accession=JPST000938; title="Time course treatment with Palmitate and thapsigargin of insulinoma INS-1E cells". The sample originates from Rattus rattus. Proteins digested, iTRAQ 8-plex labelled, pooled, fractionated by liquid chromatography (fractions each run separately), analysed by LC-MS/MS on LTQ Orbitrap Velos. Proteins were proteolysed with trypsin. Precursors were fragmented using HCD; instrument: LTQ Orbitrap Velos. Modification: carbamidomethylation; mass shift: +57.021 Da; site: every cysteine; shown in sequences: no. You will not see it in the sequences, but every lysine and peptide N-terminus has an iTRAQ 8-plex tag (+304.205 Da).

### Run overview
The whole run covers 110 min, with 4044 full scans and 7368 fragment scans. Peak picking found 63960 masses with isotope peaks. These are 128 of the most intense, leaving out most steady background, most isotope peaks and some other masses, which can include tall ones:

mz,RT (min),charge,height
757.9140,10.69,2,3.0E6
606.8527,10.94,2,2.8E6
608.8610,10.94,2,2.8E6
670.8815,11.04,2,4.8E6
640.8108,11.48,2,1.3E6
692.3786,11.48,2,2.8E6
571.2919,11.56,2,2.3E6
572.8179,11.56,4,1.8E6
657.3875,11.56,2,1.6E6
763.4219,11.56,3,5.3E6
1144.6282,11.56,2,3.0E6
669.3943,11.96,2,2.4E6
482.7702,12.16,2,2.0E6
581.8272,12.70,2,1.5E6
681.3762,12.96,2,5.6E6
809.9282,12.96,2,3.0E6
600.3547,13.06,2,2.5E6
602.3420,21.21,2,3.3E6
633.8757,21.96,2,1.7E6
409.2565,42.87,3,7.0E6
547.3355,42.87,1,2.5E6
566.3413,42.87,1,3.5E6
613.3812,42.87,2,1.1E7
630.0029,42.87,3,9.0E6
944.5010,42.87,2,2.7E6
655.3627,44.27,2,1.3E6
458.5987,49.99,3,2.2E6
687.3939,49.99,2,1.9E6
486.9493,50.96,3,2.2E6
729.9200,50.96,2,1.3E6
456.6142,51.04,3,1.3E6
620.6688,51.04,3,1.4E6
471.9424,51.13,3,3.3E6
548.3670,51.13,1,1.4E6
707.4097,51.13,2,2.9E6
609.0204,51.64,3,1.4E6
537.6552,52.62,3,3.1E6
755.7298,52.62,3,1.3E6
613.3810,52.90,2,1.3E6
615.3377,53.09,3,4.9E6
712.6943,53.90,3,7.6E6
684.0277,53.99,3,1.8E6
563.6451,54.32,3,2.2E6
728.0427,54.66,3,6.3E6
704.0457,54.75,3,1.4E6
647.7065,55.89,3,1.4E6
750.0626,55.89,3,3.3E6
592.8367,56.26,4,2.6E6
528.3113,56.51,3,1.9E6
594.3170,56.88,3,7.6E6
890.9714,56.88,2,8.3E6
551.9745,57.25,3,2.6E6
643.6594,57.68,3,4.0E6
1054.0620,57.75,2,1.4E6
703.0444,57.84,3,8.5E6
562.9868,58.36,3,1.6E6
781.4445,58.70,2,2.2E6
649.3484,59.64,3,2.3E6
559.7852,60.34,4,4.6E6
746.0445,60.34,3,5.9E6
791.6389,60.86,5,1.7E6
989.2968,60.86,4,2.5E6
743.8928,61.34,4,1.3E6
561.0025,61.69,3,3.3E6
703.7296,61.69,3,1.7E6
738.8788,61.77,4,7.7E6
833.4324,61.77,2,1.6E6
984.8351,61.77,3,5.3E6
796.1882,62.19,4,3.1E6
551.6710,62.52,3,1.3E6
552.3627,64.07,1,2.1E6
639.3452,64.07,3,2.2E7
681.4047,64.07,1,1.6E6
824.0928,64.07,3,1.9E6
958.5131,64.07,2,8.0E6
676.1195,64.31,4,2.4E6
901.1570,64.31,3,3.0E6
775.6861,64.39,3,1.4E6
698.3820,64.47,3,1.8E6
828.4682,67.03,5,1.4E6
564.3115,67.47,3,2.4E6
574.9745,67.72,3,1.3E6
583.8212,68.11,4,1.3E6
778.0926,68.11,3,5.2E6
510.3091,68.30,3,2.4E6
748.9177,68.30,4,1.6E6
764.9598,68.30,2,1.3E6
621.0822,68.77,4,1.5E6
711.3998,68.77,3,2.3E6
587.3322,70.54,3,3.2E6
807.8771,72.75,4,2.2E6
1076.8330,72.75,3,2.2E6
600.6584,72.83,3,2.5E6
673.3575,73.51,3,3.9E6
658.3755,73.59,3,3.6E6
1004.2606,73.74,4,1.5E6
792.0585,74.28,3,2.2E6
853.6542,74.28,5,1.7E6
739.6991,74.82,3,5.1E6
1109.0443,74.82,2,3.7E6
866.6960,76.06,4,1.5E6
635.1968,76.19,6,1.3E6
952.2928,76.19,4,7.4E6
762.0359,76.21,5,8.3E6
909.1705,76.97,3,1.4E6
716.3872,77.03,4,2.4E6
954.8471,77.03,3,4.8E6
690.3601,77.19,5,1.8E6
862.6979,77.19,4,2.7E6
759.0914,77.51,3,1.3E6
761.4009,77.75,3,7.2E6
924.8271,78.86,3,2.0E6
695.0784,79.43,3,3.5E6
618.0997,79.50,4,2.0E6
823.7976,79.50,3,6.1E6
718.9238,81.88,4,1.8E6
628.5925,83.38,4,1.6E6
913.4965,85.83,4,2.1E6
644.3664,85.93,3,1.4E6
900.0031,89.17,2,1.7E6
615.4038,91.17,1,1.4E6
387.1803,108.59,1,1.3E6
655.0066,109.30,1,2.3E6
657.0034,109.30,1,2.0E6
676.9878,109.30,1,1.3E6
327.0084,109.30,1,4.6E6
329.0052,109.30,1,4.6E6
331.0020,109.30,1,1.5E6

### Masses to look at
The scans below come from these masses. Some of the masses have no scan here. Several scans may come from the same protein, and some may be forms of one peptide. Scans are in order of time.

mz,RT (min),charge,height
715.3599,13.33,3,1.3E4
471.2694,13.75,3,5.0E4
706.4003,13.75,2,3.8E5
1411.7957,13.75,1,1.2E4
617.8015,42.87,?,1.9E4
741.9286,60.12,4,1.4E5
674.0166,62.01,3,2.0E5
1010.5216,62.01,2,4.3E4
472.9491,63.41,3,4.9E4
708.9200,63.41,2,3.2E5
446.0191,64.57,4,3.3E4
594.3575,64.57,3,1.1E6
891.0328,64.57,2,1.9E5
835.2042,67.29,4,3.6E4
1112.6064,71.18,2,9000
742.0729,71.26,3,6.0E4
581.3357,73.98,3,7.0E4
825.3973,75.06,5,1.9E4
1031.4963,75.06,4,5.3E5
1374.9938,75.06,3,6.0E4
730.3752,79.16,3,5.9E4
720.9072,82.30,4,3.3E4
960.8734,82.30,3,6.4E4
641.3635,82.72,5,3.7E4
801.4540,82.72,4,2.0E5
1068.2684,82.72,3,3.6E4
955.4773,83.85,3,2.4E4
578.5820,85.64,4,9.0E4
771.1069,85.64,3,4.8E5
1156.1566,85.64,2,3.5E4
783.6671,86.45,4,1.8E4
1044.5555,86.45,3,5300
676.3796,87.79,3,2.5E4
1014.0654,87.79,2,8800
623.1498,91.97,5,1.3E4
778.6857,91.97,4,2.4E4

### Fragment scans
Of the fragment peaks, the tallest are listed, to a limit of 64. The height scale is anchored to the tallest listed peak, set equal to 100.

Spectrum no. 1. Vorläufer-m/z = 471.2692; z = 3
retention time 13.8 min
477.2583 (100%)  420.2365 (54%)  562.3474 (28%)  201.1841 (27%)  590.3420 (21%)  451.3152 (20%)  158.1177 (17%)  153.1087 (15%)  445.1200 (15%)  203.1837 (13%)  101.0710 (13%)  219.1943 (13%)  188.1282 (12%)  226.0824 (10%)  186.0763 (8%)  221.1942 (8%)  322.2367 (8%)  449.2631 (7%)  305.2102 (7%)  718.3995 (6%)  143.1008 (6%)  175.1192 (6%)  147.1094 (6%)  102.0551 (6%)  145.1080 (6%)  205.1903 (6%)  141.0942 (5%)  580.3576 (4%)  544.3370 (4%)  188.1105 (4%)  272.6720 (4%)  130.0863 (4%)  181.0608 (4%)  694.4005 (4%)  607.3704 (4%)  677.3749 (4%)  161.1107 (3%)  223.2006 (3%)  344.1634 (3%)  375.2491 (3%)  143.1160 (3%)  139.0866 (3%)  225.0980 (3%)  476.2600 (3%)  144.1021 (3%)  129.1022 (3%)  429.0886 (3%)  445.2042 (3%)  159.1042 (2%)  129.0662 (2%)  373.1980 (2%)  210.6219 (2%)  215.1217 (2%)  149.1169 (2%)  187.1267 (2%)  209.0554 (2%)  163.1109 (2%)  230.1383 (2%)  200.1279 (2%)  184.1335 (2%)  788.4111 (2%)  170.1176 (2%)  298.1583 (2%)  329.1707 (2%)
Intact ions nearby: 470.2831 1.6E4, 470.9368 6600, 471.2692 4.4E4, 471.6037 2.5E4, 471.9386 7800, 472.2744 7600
Identified fragments:
immonium Q: 101.0710
immonium E: 102.0551
intact tag: 305.2102
b1: 420.2365
a2: 449.2631
y1: 451.3152
b2: 477.2583
a3: 562.3474
y2: 580.3576
b3: 590.3420
y3-NH3: 677.3749
y3: 694.4005
b4: 718.3995
Top candidate: DGLQNEK - 99%

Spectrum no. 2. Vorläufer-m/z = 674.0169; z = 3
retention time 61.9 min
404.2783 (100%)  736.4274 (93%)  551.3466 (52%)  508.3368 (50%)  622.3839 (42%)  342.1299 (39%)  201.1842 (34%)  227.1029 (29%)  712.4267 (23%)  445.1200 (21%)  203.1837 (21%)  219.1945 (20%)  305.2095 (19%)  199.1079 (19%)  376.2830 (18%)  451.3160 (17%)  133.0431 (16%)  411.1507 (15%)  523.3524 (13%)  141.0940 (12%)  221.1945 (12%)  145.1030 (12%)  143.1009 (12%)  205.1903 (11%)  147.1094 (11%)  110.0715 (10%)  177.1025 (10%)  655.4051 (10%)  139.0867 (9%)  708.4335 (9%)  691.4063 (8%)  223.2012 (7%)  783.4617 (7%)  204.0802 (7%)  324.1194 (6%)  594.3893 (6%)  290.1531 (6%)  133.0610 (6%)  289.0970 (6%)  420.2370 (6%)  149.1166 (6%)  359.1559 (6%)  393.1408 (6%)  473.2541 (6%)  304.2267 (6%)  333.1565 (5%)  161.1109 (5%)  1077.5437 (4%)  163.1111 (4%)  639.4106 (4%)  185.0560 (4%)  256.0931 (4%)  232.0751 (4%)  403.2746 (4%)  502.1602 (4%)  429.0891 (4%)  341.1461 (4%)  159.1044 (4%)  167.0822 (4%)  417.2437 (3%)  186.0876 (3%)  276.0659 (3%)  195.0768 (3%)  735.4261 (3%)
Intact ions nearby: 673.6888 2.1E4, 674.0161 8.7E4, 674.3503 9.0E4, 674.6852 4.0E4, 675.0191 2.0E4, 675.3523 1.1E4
Identified fragments:
immonium C(cam): 133.0431
int AN: 186.0876
int PE-CO: 199.1079
int CA-CO: 204.0802
int PE: 227.1029
int CA: 232.0751
int DC: 276.0659
int CAG: 289.0970
intact tag: 305.2095
int PED-H2O: 324.1194
int FAN: 333.1565
int NPE: 341.1461
int PED: 342.1299
a1: 376.2830
b1: 404.2783
y1: 451.3160
int PEDC: 502.1602
y2: 508.3368
a2: 523.3524
b2: 551.3466
a3: 594.3893
b3: 622.3839
y3: 655.4051
a4: 708.4335
y4: 712.4267
b4: 736.4274
y5: 783.4617
b7: 1077.5437
Top candidate: VFANPEDCAGFGK - 99%

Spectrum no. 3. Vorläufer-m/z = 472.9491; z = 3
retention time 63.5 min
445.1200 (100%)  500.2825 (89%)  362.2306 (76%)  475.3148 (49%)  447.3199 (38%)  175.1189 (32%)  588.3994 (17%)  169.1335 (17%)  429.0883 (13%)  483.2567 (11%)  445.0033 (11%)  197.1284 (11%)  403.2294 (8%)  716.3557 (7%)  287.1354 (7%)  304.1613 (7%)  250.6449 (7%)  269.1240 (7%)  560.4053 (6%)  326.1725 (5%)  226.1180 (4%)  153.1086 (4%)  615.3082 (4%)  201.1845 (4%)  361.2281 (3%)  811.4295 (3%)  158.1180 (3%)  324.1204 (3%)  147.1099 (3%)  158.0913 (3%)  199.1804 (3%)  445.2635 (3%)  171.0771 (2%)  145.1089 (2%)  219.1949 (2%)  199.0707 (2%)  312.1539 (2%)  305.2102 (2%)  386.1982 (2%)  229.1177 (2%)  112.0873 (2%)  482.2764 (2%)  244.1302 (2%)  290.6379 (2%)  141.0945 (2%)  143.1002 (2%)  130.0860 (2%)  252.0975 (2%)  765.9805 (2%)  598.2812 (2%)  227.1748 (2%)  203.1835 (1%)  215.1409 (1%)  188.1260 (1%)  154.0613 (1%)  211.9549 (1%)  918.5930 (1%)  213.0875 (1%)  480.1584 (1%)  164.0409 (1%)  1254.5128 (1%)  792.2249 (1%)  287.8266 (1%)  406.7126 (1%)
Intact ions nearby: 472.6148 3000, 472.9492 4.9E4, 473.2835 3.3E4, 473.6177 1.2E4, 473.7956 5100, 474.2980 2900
Identified fragments:
immonium R-NH3: 112.0873
y1-NH3: 158.0913
int PV-CO: 169.1335
y1: 175.1189
int PV: 197.1284
int LL-CO: 199.1804
int DP: 213.0875
int LT: 215.1409
int LL: 227.1748
int VE: 229.1177
y4++: 250.6449
y2-NH3: 287.1354
y2: 304.1613
intact tag: 305.2102
int DPV: 312.1539
int PVE: 326.1725
b1: 362.2306
y3-NH3: 386.1982
y3: 403.2294
y7-NH3++: 406.7126
a2: 447.3199
b2: 475.3148
y4-H2O: 482.2764
y4-NH3: 483.2567
y4: 500.2825
a3: 560.4053
b3: 588.3994
y5-NH3: 598.2812
y5: 615.3082
y6: 716.3557
y7-H2O: 811.4295
Top candidate: GLLLTDPVER - 99%

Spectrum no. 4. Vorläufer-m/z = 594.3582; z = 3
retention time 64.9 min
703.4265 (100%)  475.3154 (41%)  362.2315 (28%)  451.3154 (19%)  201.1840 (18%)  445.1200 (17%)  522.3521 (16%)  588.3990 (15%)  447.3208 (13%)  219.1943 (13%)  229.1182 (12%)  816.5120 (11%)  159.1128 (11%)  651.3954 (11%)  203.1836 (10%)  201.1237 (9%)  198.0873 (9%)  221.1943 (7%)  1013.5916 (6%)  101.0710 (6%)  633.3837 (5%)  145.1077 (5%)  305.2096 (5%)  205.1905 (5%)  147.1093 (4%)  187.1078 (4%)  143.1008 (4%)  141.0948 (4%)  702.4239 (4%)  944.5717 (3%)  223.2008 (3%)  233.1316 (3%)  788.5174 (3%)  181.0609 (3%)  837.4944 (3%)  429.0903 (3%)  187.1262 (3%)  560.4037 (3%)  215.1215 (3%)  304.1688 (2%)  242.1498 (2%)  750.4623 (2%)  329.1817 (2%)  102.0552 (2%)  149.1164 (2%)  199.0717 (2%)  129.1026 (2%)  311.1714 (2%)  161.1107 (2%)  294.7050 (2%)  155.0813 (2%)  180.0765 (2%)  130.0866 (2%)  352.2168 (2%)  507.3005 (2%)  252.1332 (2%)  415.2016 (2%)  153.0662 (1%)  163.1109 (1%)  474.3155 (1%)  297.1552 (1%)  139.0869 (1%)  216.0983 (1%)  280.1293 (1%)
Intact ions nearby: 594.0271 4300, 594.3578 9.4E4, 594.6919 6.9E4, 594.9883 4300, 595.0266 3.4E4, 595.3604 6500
Identified fragments:
immonium Q: 101.0710
immonium E: 102.0552
int SV-CO: 159.1128
int SV: 187.1078
int QS-H2O: 198.0873
int LD-CO: 201.1237
int QS: 216.0983
int LD: 229.1182
int IQ: 242.1498
intact tag: 305.2096
int IQS-H2O: 311.1714
int IQS: 329.1817
b1: 362.2315
a2: 447.3208
y1: 451.3154
b2: 475.3154
y2: 522.3521
a3: 560.4037
b3: 588.3990
y3-H2O: 633.3837
y3: 651.3954
b4: 703.4265
y4: 750.4623
a5: 788.5174
b5: 816.5120
y5: 837.4944
b6: 944.5717
b7-H2O: 1013.5916
Top candidate: GILDIQSVEAK - 99%

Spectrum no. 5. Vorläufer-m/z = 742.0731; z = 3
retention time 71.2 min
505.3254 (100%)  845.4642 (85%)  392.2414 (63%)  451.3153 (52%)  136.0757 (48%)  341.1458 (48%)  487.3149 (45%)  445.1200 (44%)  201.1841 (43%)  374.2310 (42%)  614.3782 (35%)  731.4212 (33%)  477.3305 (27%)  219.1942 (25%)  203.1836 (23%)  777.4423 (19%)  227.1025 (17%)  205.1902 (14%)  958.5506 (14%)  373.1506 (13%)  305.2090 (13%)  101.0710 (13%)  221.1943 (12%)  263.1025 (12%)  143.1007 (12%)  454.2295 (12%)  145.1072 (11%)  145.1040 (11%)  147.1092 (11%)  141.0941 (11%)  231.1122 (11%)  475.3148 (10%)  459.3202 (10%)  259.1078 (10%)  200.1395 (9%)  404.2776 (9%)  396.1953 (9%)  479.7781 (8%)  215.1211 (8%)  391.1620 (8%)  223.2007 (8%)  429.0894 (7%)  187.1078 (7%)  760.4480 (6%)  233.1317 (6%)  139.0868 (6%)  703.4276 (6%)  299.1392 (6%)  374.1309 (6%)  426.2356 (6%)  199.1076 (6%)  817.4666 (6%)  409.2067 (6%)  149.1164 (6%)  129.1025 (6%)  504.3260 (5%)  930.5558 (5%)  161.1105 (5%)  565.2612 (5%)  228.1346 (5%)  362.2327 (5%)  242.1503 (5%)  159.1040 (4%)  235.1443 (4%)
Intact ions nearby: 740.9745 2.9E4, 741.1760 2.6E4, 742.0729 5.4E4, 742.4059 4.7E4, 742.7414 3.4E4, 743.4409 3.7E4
Identified fragments:
immonium Q: 101.0710
immonium Y: 136.0757
int PE-CO: 199.1076
int NI-CO: 200.1395
int PE: 227.1025
int NI: 228.1346
int IQ: 242.1503
int FD: 263.1025
intact tag: 305.2090
int PEN: 341.1458
int QFD: 391.1620
b1: 392.2414
y1: 451.3153
int LPEN: 454.2295
a2: 477.3305
b2-H2O: 487.3149
b2: 505.3254
y2: 614.3782
a4: 703.4276
b4: 731.4212
y3: 777.4423
a5: 817.4666
b5: 845.4642
a6: 930.5558
b6: 958.5506
Top candidate: SLPENIQFDVYYK - 99%

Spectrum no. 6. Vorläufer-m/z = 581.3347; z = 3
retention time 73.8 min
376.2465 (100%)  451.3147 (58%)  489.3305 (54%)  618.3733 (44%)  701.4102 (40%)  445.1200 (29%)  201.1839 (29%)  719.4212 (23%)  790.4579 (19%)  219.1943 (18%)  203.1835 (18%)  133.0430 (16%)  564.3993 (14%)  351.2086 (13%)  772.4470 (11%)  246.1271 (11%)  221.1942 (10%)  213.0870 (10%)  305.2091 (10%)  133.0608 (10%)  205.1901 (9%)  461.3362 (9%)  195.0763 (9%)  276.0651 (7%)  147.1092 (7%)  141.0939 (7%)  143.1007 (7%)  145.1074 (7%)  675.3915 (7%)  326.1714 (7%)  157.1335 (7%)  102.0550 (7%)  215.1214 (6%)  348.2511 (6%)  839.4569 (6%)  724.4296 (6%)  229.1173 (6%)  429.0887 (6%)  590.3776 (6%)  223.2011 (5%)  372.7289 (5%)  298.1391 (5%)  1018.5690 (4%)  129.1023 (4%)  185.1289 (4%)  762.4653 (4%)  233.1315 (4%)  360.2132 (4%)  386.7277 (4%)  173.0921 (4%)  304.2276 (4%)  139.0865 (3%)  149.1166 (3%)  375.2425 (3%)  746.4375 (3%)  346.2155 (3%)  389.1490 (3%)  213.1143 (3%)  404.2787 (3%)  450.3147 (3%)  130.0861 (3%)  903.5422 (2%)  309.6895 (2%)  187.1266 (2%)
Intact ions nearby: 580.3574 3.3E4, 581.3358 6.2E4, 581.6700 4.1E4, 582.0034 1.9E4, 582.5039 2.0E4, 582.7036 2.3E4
Identified fragments:
immonium E: 102.0550
immonium C(cam): 133.0430
int AL-CO: 157.1335
int TA: 173.0921
int AL: 185.1289
int LD: 229.1173
int DC: 276.0651
intact tag: 305.2091
a1: 348.2511
b1: 376.2465
int LDC: 389.1490
y1: 451.3147
a2: 461.3362
b2: 489.3305
y2: 564.3993
a3: 590.3776
b3: 618.3733
b4-H2O: 701.4102
b4: 719.4212
y3: 724.4296
a5: 762.4653
b5-H2O: 772.4470
b5: 790.4579
y4: 839.4569
b6: 903.5422
b7: 1018.5690
Top candidate: AIETALDCLK - 99%

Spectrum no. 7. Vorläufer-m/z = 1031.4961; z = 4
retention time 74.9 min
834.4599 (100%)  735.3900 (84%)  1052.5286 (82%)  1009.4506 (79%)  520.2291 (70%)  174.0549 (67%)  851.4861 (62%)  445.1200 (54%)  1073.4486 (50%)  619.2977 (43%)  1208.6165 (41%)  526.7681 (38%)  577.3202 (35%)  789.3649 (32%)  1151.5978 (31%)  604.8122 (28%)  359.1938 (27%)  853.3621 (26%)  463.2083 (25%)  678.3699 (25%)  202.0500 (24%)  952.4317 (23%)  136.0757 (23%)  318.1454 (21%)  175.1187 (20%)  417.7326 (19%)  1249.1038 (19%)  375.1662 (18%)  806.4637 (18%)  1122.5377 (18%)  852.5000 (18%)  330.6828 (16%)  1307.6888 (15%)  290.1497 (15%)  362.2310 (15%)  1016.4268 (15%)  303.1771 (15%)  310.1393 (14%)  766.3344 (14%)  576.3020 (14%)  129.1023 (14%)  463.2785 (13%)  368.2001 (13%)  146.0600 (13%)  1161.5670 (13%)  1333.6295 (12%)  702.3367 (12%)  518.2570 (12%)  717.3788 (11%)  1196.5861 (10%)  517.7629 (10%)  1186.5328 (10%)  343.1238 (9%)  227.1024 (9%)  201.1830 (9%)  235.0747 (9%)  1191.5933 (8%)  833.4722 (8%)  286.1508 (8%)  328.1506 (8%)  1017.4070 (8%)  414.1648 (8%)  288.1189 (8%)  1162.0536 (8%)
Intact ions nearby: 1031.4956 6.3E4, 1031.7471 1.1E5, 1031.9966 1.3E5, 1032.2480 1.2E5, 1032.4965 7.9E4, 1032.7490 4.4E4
Identified fragments:
immonium Y: 136.0757
y1: 175.1187
int PE: 227.1024
int SM(+15.99): 235.0747
y2-NH3: 286.1508
int SEA: 288.1189
int VW(+31.99)-CO: 290.1497
y2: 303.1771
int PET-H2O: 310.1393
int VW(+31.99): 318.1454
int PET: 328.1506
b1: 362.2310
int GVW(+31.99): 375.1662
y3: 463.2083
b2: 463.2785
y4: 520.2291
b3: 577.3202
y5: 619.2977
b4: 678.3699
y6-CH4SO: 702.3367
b5-H2O: 717.3788
b5: 735.3900
y6: 766.3344
y7-CH4SO: 789.3649
a6: 806.4637
b6: 834.4599
y7: 853.3621
y8-CH4SO: 952.4317
y9-CH4SO: 1009.4506
y8: 1016.4268
b7: 1052.5286
y9: 1073.4486
y10-CH4SO: 1122.5377
b8: 1151.5978
y10: 1186.5328
b21++: 1191.5933
b9: 1208.6165
b22++: 1249.1038
b10: 1307.6888
Top candidate: GTNTGVW(+31.99)VGVSGSEASEALSRDPETLLGYSM(+15.99)VGCQR - 90%

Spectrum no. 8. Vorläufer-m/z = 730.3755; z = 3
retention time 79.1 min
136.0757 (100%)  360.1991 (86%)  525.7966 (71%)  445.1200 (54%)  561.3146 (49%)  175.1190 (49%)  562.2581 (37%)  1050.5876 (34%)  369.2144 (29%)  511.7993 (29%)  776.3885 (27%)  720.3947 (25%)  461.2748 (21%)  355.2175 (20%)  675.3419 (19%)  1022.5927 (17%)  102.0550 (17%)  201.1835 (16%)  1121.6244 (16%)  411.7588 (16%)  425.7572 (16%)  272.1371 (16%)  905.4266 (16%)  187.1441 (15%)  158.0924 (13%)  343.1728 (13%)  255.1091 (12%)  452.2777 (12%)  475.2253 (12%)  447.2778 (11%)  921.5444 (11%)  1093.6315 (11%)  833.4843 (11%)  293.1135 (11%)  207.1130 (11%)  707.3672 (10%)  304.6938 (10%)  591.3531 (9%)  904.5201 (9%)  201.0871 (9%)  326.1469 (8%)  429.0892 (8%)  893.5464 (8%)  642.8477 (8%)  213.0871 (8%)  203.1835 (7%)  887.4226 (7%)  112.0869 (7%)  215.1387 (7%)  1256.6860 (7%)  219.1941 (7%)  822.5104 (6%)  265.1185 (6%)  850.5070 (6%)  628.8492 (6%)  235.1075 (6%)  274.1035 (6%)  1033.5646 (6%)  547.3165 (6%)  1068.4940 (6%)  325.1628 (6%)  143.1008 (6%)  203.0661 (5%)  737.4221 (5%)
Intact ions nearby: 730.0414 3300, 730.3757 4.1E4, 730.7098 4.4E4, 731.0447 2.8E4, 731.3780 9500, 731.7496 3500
Identified fragments:
immonium E: 102.0550
immonium R-NH3: 112.0869
immonium Y: 136.0757
y1-NH3: 158.0924
y1: 175.1190
int TL-CO: 187.1441
int AE: 201.0871
int SD: 203.0661
int AY-CO: 207.1130
int TL: 215.1387
int AY: 235.1075
int YE-CO: 265.1185
y2-NH3: 272.1371
int SDA: 274.1035
int YE: 293.1135
b2++: 304.6938
y3-NH3: 343.1728
y3: 360.1991
b3++: 369.2144
b4++: 425.7572
b1: 452.2777
b5++: 461.2748
y4: 475.2253
b6++: 525.7966
b7++: 561.3146
y5: 562.2581
b2-NH3: 591.3531
b8++: 642.8477
y6: 675.3419
b9++: 707.3672
b3-NH3: 720.3947
b3: 737.4221
y7: 776.3885
a4: 822.5104
b4-NH3: 833.4843
b4: 850.5070
y8-H2O: 887.4226
a5: 893.5464
b5-NH3: 904.5201
y8: 905.4266
b5: 921.5444
a6: 1022.5927
b6-NH3: 1033.5646
b6: 1050.5876
y9: 1068.4940
a7: 1093.6315
b7: 1121.6244
Top candidate: FREIAEAYETLSDANR - 99%

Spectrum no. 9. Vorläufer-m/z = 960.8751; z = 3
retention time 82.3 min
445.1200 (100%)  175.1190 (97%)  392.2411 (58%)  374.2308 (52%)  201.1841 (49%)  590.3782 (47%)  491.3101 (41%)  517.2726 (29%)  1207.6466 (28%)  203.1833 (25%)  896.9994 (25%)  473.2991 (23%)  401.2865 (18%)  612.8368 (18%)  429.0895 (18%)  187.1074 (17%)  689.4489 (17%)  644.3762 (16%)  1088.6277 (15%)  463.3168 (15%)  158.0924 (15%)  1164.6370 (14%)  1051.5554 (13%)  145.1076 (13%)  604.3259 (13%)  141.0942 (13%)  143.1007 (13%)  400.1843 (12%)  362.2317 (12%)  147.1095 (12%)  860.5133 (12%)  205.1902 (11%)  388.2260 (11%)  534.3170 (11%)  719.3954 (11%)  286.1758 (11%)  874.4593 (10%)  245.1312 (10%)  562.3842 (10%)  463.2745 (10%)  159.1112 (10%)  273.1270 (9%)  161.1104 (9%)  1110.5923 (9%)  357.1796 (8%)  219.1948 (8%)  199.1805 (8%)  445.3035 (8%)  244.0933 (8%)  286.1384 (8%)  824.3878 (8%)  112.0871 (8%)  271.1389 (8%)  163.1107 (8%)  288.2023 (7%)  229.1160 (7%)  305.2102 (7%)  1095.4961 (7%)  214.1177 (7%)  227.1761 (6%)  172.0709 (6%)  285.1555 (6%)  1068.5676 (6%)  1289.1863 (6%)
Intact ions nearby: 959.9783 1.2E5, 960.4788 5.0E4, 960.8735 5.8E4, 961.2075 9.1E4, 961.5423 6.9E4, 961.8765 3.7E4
Identified fragments:
immonium R-NH3: 112.0871
y1-NH3: 158.0924
int NG: 172.0709
y1: 175.1190
int LL-CO: 199.1805
int VN: 214.1177
int LL: 227.1761
int ID: 229.1160
int EN: 244.0933
int VNG: 271.1389
int NGI: 285.1555
int GID: 286.1384
y2: 288.2023
intact tag: 305.2102
int LEN: 357.1796
b1: 392.2411
int NGID: 400.1843
y3: 401.2865
a2: 463.3168
b2-H2O: 473.2991
b2: 491.3101
a3: 562.3842
b3: 590.3782
y10-NH3++: 604.3259
y10++: 612.8368
y5: 644.3762
b4: 689.4489
y12++: 719.3954
b6: 860.5133
y7: 874.4593
y15++: 896.9994
b8: 1088.6277
y9-NH3: 1110.5923
y10-NH3: 1207.6466
Top candidate: SVVVNGIDLLENVPPRTENELLR - 99%

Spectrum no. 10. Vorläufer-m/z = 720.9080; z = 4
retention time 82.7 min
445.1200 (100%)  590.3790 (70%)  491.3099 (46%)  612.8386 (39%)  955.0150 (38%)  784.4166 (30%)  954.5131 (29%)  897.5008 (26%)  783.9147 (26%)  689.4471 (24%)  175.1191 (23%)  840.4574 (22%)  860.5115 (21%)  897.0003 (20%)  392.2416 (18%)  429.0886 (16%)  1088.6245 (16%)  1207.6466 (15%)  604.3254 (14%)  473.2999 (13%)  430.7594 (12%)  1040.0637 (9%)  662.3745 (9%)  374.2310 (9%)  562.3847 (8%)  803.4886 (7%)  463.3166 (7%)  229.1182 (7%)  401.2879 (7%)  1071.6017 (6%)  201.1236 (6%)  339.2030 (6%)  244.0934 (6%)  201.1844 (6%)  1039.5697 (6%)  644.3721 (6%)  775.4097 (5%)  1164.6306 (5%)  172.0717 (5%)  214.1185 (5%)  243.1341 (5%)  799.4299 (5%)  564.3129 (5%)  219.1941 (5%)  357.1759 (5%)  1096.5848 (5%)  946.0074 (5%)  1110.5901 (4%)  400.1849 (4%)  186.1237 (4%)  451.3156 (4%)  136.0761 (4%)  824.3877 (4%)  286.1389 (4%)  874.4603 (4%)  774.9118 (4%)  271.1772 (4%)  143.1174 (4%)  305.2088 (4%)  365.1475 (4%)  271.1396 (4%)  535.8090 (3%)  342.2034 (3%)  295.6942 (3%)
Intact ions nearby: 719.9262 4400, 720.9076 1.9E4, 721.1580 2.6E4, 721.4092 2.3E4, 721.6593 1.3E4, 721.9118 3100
The same neutral mass as scan 9, in a different charge state and at about the same time. Shared peaks include scan 9's b6, b8, y1, y3, y5, y7, y10++ and y15++.
Identified fragments:
int NG: 172.0717
y1: 175.1191
int VN-CO: 186.1237
int ID-CO: 201.1236
int VN: 214.1185
int ID: 229.1182
int LE: 243.1341
int EN: 244.0934
int VNG: 271.1396
y2-NH3: 271.1772
int GID: 286.1389
intact tag: 305.2088
int IDL: 342.2034
int LEN: 357.1759
b1: 392.2416
int NGID: 400.1849
y3: 401.2879
a2: 463.3166
b2-H2O: 473.2999
b2: 491.3099
a3: 562.3847
y9++: 564.3129
b3: 590.3790
y10-NH3++: 604.3254
y10++: 612.8386
y5: 644.3721
y11++: 662.3745
b4: 689.4471
y13-H2O++: 774.9118
y13-NH3++: 775.4097
y13++: 783.9147
y13++ 13C: 784.4166
b5: 803.4886
y14++: 840.4574
b6: 860.5115
y7: 874.4603
y15++: 897.0003
y15++ 13C: 897.5008
y16-NH3++: 946.0074
y16++: 954.5131
y16++ 13C: 955.0150
y18++: 1039.5697
y18++ 13C: 1040.0637
b8-NH3: 1071.6017
b8: 1088.6245
y19++: 1096.5848
y9-NH3: 1110.5901
y10-NH3: 1207.6466
Top candidate: SVVVNGIDLLENVPPRTENELLR - 99%

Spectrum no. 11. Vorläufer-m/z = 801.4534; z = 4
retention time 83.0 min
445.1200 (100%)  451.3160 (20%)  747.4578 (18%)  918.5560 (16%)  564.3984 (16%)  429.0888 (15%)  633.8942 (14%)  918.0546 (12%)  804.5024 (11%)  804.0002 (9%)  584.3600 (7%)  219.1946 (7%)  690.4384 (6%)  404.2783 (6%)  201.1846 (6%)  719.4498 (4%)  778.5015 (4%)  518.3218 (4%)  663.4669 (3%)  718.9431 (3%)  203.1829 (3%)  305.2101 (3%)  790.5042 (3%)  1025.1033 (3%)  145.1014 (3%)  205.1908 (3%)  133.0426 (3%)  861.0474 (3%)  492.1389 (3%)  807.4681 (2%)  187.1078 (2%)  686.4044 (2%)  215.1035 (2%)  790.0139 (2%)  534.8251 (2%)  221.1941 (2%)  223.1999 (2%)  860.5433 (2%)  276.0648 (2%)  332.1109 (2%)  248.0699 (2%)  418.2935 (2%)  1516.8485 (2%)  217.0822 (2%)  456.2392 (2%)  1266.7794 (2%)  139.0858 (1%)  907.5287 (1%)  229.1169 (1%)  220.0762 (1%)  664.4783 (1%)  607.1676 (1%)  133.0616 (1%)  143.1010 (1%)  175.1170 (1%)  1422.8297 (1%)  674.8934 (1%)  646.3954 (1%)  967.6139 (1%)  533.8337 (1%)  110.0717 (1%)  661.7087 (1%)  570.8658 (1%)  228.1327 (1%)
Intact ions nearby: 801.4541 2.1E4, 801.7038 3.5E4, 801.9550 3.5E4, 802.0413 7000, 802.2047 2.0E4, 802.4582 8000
Identified fragments:
immonium C(cam): 133.0426
int IGG: 228.1327
intact tag: 305.2101
int SED: 332.1109
b1: 404.2783
y1: 451.3160
int DCSE: 492.1389
b2: 518.3218
b7++: 534.8251
y2: 564.3984
b8++: 584.3600
b9++: 633.8942
y3: 663.4669
y3 13C: 664.4783
b10++: 690.4384
b11++: 718.9431
b11++ 13C: 719.4498
b12++: 747.4578
y4: 778.5015
b13++: 804.0002
b13++ 13C: 804.5024
b14++: 860.5433
b14++ 13C: 861.0474
y5: 907.5287
b15++: 918.0546
b15++ 13C: 918.5560
b17++: 1025.1033
b9: 1266.7794
Top candidate: VNPSRLPVVIGGLLDVDCSEDVIK - 99%

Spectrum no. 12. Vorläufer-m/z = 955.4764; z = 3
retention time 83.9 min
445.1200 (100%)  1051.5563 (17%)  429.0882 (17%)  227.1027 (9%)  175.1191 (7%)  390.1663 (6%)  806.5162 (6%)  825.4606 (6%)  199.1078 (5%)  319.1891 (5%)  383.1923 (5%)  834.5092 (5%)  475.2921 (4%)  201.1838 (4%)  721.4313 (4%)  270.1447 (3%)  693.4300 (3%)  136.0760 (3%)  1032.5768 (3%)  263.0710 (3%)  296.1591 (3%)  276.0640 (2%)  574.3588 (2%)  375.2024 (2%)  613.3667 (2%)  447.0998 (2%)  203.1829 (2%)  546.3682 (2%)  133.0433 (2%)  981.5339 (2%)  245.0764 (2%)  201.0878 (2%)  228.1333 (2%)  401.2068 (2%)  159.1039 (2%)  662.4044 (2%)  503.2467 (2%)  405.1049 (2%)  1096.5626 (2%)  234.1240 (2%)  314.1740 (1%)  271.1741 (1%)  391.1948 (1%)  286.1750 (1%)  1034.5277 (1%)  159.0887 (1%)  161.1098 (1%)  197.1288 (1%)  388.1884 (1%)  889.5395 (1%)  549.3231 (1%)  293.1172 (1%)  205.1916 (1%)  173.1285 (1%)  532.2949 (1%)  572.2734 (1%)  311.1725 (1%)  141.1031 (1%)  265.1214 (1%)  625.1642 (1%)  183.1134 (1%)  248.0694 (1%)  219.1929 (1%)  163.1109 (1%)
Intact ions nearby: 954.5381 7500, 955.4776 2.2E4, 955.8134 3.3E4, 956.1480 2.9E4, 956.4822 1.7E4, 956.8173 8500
Identified fragments: no ion series assigned
Top candidate: unknown

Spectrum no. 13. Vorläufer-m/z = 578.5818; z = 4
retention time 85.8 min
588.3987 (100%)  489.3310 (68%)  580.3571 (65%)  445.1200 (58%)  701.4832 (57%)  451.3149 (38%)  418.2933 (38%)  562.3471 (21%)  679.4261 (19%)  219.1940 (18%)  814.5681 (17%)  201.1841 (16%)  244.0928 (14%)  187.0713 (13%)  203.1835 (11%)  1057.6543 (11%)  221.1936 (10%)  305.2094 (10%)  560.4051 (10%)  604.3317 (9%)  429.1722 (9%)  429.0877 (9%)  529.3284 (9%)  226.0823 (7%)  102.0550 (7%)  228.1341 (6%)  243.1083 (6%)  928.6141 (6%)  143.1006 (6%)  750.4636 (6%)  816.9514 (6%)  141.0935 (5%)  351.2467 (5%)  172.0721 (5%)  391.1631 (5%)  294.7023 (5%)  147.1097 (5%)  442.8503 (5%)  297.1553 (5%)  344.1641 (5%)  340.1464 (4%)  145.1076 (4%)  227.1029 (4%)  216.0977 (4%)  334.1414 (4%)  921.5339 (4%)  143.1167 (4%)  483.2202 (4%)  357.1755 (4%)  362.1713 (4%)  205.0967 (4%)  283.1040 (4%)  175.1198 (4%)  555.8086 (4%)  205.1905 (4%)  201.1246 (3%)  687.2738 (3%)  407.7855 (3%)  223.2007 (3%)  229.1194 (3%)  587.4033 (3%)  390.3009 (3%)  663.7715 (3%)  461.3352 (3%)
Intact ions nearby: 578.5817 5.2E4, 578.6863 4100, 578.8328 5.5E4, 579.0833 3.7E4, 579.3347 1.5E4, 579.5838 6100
Identified fragments:
immonium E: 102.0550
int GN: 172.0721
int GE: 187.0713
int VE-CO: 201.1246
int FG: 205.0967
int NE-CO: 216.0977
int NE-H2O: 226.0823
int LN: 228.1341
int VE: 229.1194
int GNA: 243.1083
int NE: 244.0928
intact tag: 305.2094
int EFG: 334.1414
int LNE: 357.1755
a1: 390.3009
int NEF: 391.1631
b1: 418.2933
y1: 451.3149
a2: 461.3352
b2: 489.3310
a3: 560.4051
y2-H2O: 562.3471
y2: 580.3571
b3: 588.3987
y3: 679.4261
b4: 701.4832
y4: 750.4636
b5: 814.5681
y6: 921.5339
b6: 928.6141
b7: 1057.6543
Top candidate: IAVILNEFGEGNAVEK - 99%

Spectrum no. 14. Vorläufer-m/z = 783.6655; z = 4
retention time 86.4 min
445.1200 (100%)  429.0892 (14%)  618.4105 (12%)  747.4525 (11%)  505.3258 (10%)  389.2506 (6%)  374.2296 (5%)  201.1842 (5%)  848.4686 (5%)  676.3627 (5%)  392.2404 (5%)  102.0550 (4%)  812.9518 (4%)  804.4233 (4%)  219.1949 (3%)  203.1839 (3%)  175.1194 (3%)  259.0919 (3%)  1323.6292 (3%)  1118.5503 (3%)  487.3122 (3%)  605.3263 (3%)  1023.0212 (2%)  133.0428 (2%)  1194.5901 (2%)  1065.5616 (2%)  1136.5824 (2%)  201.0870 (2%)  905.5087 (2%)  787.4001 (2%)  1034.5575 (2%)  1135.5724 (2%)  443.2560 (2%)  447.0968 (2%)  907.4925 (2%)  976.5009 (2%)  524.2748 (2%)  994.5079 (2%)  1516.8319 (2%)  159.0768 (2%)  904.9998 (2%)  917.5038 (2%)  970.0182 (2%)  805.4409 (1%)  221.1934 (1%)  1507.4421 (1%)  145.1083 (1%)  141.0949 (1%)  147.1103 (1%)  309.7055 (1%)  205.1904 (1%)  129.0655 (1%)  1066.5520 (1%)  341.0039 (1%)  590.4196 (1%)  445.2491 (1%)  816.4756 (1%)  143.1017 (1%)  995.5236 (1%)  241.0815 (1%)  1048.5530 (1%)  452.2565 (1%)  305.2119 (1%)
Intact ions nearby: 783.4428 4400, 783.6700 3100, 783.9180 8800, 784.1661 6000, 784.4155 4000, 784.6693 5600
Identified fragments:
immonium E: 102.0550
immonium C(cam): 133.0428
y1: 175.1194
intact tag: 305.2119
y3: 389.2506
b1: 392.2404
b2-H2O: 487.3122
b2: 505.3258
a3: 590.4196
y5: 605.3263
b3: 618.4105
y6: 676.3627
b4: 747.4525
y7-NH3: 787.4001
y7: 804.4233
y11++: 812.9518
y12++: 848.4686
y13++: 904.9998
y13++ 13C: 905.5087
b5: 907.4925
y8: 917.5038
b6-H2O: 976.5009
b6: 994.5079
b6 13C: 995.5236
b7: 1065.5616
b7 13C: 1066.5520
y9-NH3: 1118.5503
y9: 1135.5724
y9 13C: 1136.5824
b8: 1194.5901
b9: 1323.6292
Top candidate: SLLECSAEEIAGKW(+31.99)LQATDLTR - 90%

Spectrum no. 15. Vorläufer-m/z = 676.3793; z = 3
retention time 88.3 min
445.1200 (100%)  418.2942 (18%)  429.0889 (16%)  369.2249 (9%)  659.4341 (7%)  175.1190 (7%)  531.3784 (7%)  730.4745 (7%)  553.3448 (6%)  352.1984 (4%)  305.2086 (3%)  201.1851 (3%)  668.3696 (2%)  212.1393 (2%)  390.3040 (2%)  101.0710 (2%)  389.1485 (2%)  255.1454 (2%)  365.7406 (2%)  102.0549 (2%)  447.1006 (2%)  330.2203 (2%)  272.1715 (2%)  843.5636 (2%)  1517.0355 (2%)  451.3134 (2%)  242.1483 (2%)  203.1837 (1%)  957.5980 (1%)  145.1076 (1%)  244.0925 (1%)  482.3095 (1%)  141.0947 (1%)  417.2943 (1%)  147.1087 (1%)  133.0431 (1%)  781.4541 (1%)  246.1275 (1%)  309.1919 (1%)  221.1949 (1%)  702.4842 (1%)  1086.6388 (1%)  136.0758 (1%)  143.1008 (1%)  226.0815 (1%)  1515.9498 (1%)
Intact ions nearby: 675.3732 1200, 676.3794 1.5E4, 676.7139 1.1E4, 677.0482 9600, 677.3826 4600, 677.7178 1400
Identified fragments:
immonium Q: 101.0710
immonium E: 102.0549
immonium C(cam): 133.0431
y1: 175.1190
y2-NH3: 255.1454
y2: 272.1715
intact tag: 305.2086
y3-NH3: 352.1984
y3: 369.2249
int CLD: 389.1485
a1: 390.3040
b1: 418.2942
y4: 482.3095
b2: 531.3784
y5: 553.3448
b3: 659.4341
y6: 668.3696
a4: 702.4842
b4: 730.4745
y7: 781.4541
b5: 843.5636
b6: 957.5980
b7: 1086.6388
Top candidate: IIQALNECLDALPPR - 99%

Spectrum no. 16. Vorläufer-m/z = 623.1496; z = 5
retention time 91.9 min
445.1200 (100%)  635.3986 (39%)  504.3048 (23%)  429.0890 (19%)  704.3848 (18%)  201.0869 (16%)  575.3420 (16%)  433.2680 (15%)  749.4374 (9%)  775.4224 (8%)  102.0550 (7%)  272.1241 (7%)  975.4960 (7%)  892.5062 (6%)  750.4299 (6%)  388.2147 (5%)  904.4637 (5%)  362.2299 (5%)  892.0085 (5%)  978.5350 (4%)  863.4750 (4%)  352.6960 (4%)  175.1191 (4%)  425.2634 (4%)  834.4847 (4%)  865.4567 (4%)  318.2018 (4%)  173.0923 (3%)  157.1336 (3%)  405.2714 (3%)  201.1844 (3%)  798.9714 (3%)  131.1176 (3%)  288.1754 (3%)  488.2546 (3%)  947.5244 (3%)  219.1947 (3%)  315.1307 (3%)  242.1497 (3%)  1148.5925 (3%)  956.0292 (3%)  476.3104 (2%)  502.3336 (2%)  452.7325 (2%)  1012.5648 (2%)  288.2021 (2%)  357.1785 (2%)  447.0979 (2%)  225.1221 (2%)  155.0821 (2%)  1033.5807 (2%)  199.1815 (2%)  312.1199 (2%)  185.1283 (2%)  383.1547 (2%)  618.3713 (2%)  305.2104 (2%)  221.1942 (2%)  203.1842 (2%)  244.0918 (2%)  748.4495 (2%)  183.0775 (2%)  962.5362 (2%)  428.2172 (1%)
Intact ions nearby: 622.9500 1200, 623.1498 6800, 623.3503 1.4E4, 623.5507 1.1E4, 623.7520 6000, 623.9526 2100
Identified fragments:
immonium E: 102.0550
int AI-CO: 157.1336
int AE-CO: 173.0923
y1: 175.1191
int AE-H2O: 183.0775
int AI: 185.1283
int AE: 201.0869
int LQ: 242.1497
int QD: 244.0918
int AAE: 272.1241
y2: 288.2021
intact tag: 305.2104
int QDA: 315.1307
y5++: 318.2018
int LQD: 357.1785
b1: 362.2299
a2: 405.2714
y3: 425.2634
int LQDA: 428.2172
b2: 433.2680
a3: 476.3104
b3: 504.3048
b4: 575.3420
y5-NH3: 618.3713
y5: 635.3986
b5: 704.3848
int SKLD: 748.4495
y10++: 749.4374
y6: 750.4299
b6: 775.4224
y11++: 798.9714
y12++: 834.4847
y7: 865.4567
y13++: 892.0085
y13++ 13C: 892.5062
b7: 904.4637
y14-NH3++: 947.5244
y14++: 956.0292
b8: 975.4960
y8: 978.5350
y15++: 1012.5648
Top candidate: GAAAEAEAILQDAVSKLDDPLHLR - 99%

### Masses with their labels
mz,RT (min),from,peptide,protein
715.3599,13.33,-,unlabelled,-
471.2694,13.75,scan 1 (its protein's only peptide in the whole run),DGLQNEK,Hmgcl (or a close relative) (rests on one peptide)
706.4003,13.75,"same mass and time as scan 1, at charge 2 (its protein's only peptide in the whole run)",DGLQNEK,Hmgcl (or a close relative) (rests on one peptide)
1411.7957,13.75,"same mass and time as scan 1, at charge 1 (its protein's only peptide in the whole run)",DGLQNEK,Hmgcl (or a close relative) (rests on one peptide)
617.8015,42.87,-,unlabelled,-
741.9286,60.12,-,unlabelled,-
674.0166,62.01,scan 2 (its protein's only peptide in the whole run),VFANPEDCAGFGK,Mgst1 (rests on one peptide)
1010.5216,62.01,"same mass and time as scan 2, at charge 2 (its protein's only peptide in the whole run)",VFANPEDCAGFGK,Mgst1 (rests on one peptide)
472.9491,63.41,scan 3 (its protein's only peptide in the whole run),GLLLTDPVER,Golga7b (rests on one peptide)
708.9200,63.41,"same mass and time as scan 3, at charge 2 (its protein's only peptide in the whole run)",GLLLTDPVER,Golga7b (rests on one peptide)
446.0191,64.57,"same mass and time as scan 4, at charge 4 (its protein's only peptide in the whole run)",GILDIQSVEAK,Svip (rests on one peptide)
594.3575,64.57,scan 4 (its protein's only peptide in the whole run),GILDIQSVEAK,Svip (rests on one peptide)
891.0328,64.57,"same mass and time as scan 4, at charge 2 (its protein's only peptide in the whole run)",GILDIQSVEAK,Svip (rests on one peptide)
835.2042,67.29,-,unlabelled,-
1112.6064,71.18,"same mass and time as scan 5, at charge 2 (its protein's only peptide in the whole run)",SLPENIQFDVYYK,Appbp2 (rests on one peptide)
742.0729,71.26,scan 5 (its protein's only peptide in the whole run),SLPENIQFDVYYK,Appbp2 (rests on one peptide)
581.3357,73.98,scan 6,AIETALDCLK,Trrap
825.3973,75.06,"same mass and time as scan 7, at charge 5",GTNTGVW(+31.99)VGVSGSEASEALSRDPETLLGYSM(+15.99)VGCQR,Fasn
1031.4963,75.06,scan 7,GTNTGVW(+31.99)VGVSGSEASEALSRDPETLLGYSM(+15.99)VGCQR,Fasn
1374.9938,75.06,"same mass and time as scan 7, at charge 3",GTNTGVW(+31.99)VGVSGSEASEALSRDPETLLGYSM(+15.99)VGCQR,Fasn
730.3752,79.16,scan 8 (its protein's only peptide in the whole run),FREIAEAYETLSDANR,Dnajb9 (rests on one peptide)
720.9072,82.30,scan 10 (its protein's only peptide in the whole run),SVVVNGIDLLENVPPRTENELLR,Coro2b (rests on one peptide)
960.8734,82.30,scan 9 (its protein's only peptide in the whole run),SVVVNGIDLLENVPPRTENELLR,Coro2b (rests on one peptide)
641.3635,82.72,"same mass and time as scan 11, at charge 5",VNPSRLPVVIGGLLDVDCSEDVIK,Cltc
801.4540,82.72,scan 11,VNPSRLPVVIGGLLDVDCSEDVIK,Cltc
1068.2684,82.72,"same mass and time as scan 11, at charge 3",VNPSRLPVVIGGLLDVDCSEDVIK,Cltc
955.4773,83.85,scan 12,unlabelled,-
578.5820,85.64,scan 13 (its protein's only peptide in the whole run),IAVILNEFGEGNAVEK,Zng1a (rests on one peptide)
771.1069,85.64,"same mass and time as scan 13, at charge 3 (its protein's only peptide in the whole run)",IAVILNEFGEGNAVEK,Zng1a (rests on one peptide)
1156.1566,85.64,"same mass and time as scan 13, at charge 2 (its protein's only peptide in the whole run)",IAVILNEFGEGNAVEK,Zng1a (rests on one peptide)
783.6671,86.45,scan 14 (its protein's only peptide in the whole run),SLLECSAEEIAGKW(+31.99)LQATDLTR,Ubr2 (rests on one peptide)
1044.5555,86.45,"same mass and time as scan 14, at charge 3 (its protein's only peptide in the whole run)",SLLECSAEEIAGKW(+31.99)LQATDLTR,Ubr2 (rests on one peptide)
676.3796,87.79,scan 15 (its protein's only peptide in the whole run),IIQALNECLDALPPR,Shpk (rests on one peptide)
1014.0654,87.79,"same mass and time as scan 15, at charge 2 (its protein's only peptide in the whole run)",IIQALNECLDALPPR,Shpk (rests on one peptide)
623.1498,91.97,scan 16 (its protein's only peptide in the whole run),GAAAEAEAILQDAVSKLDDPLHLR,Hip1r (rests on one peptide)
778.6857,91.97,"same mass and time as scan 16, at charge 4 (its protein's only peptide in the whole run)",GAAAEAEAILQDAVSKLDDPLHLR,Hip1r (rests on one peptide)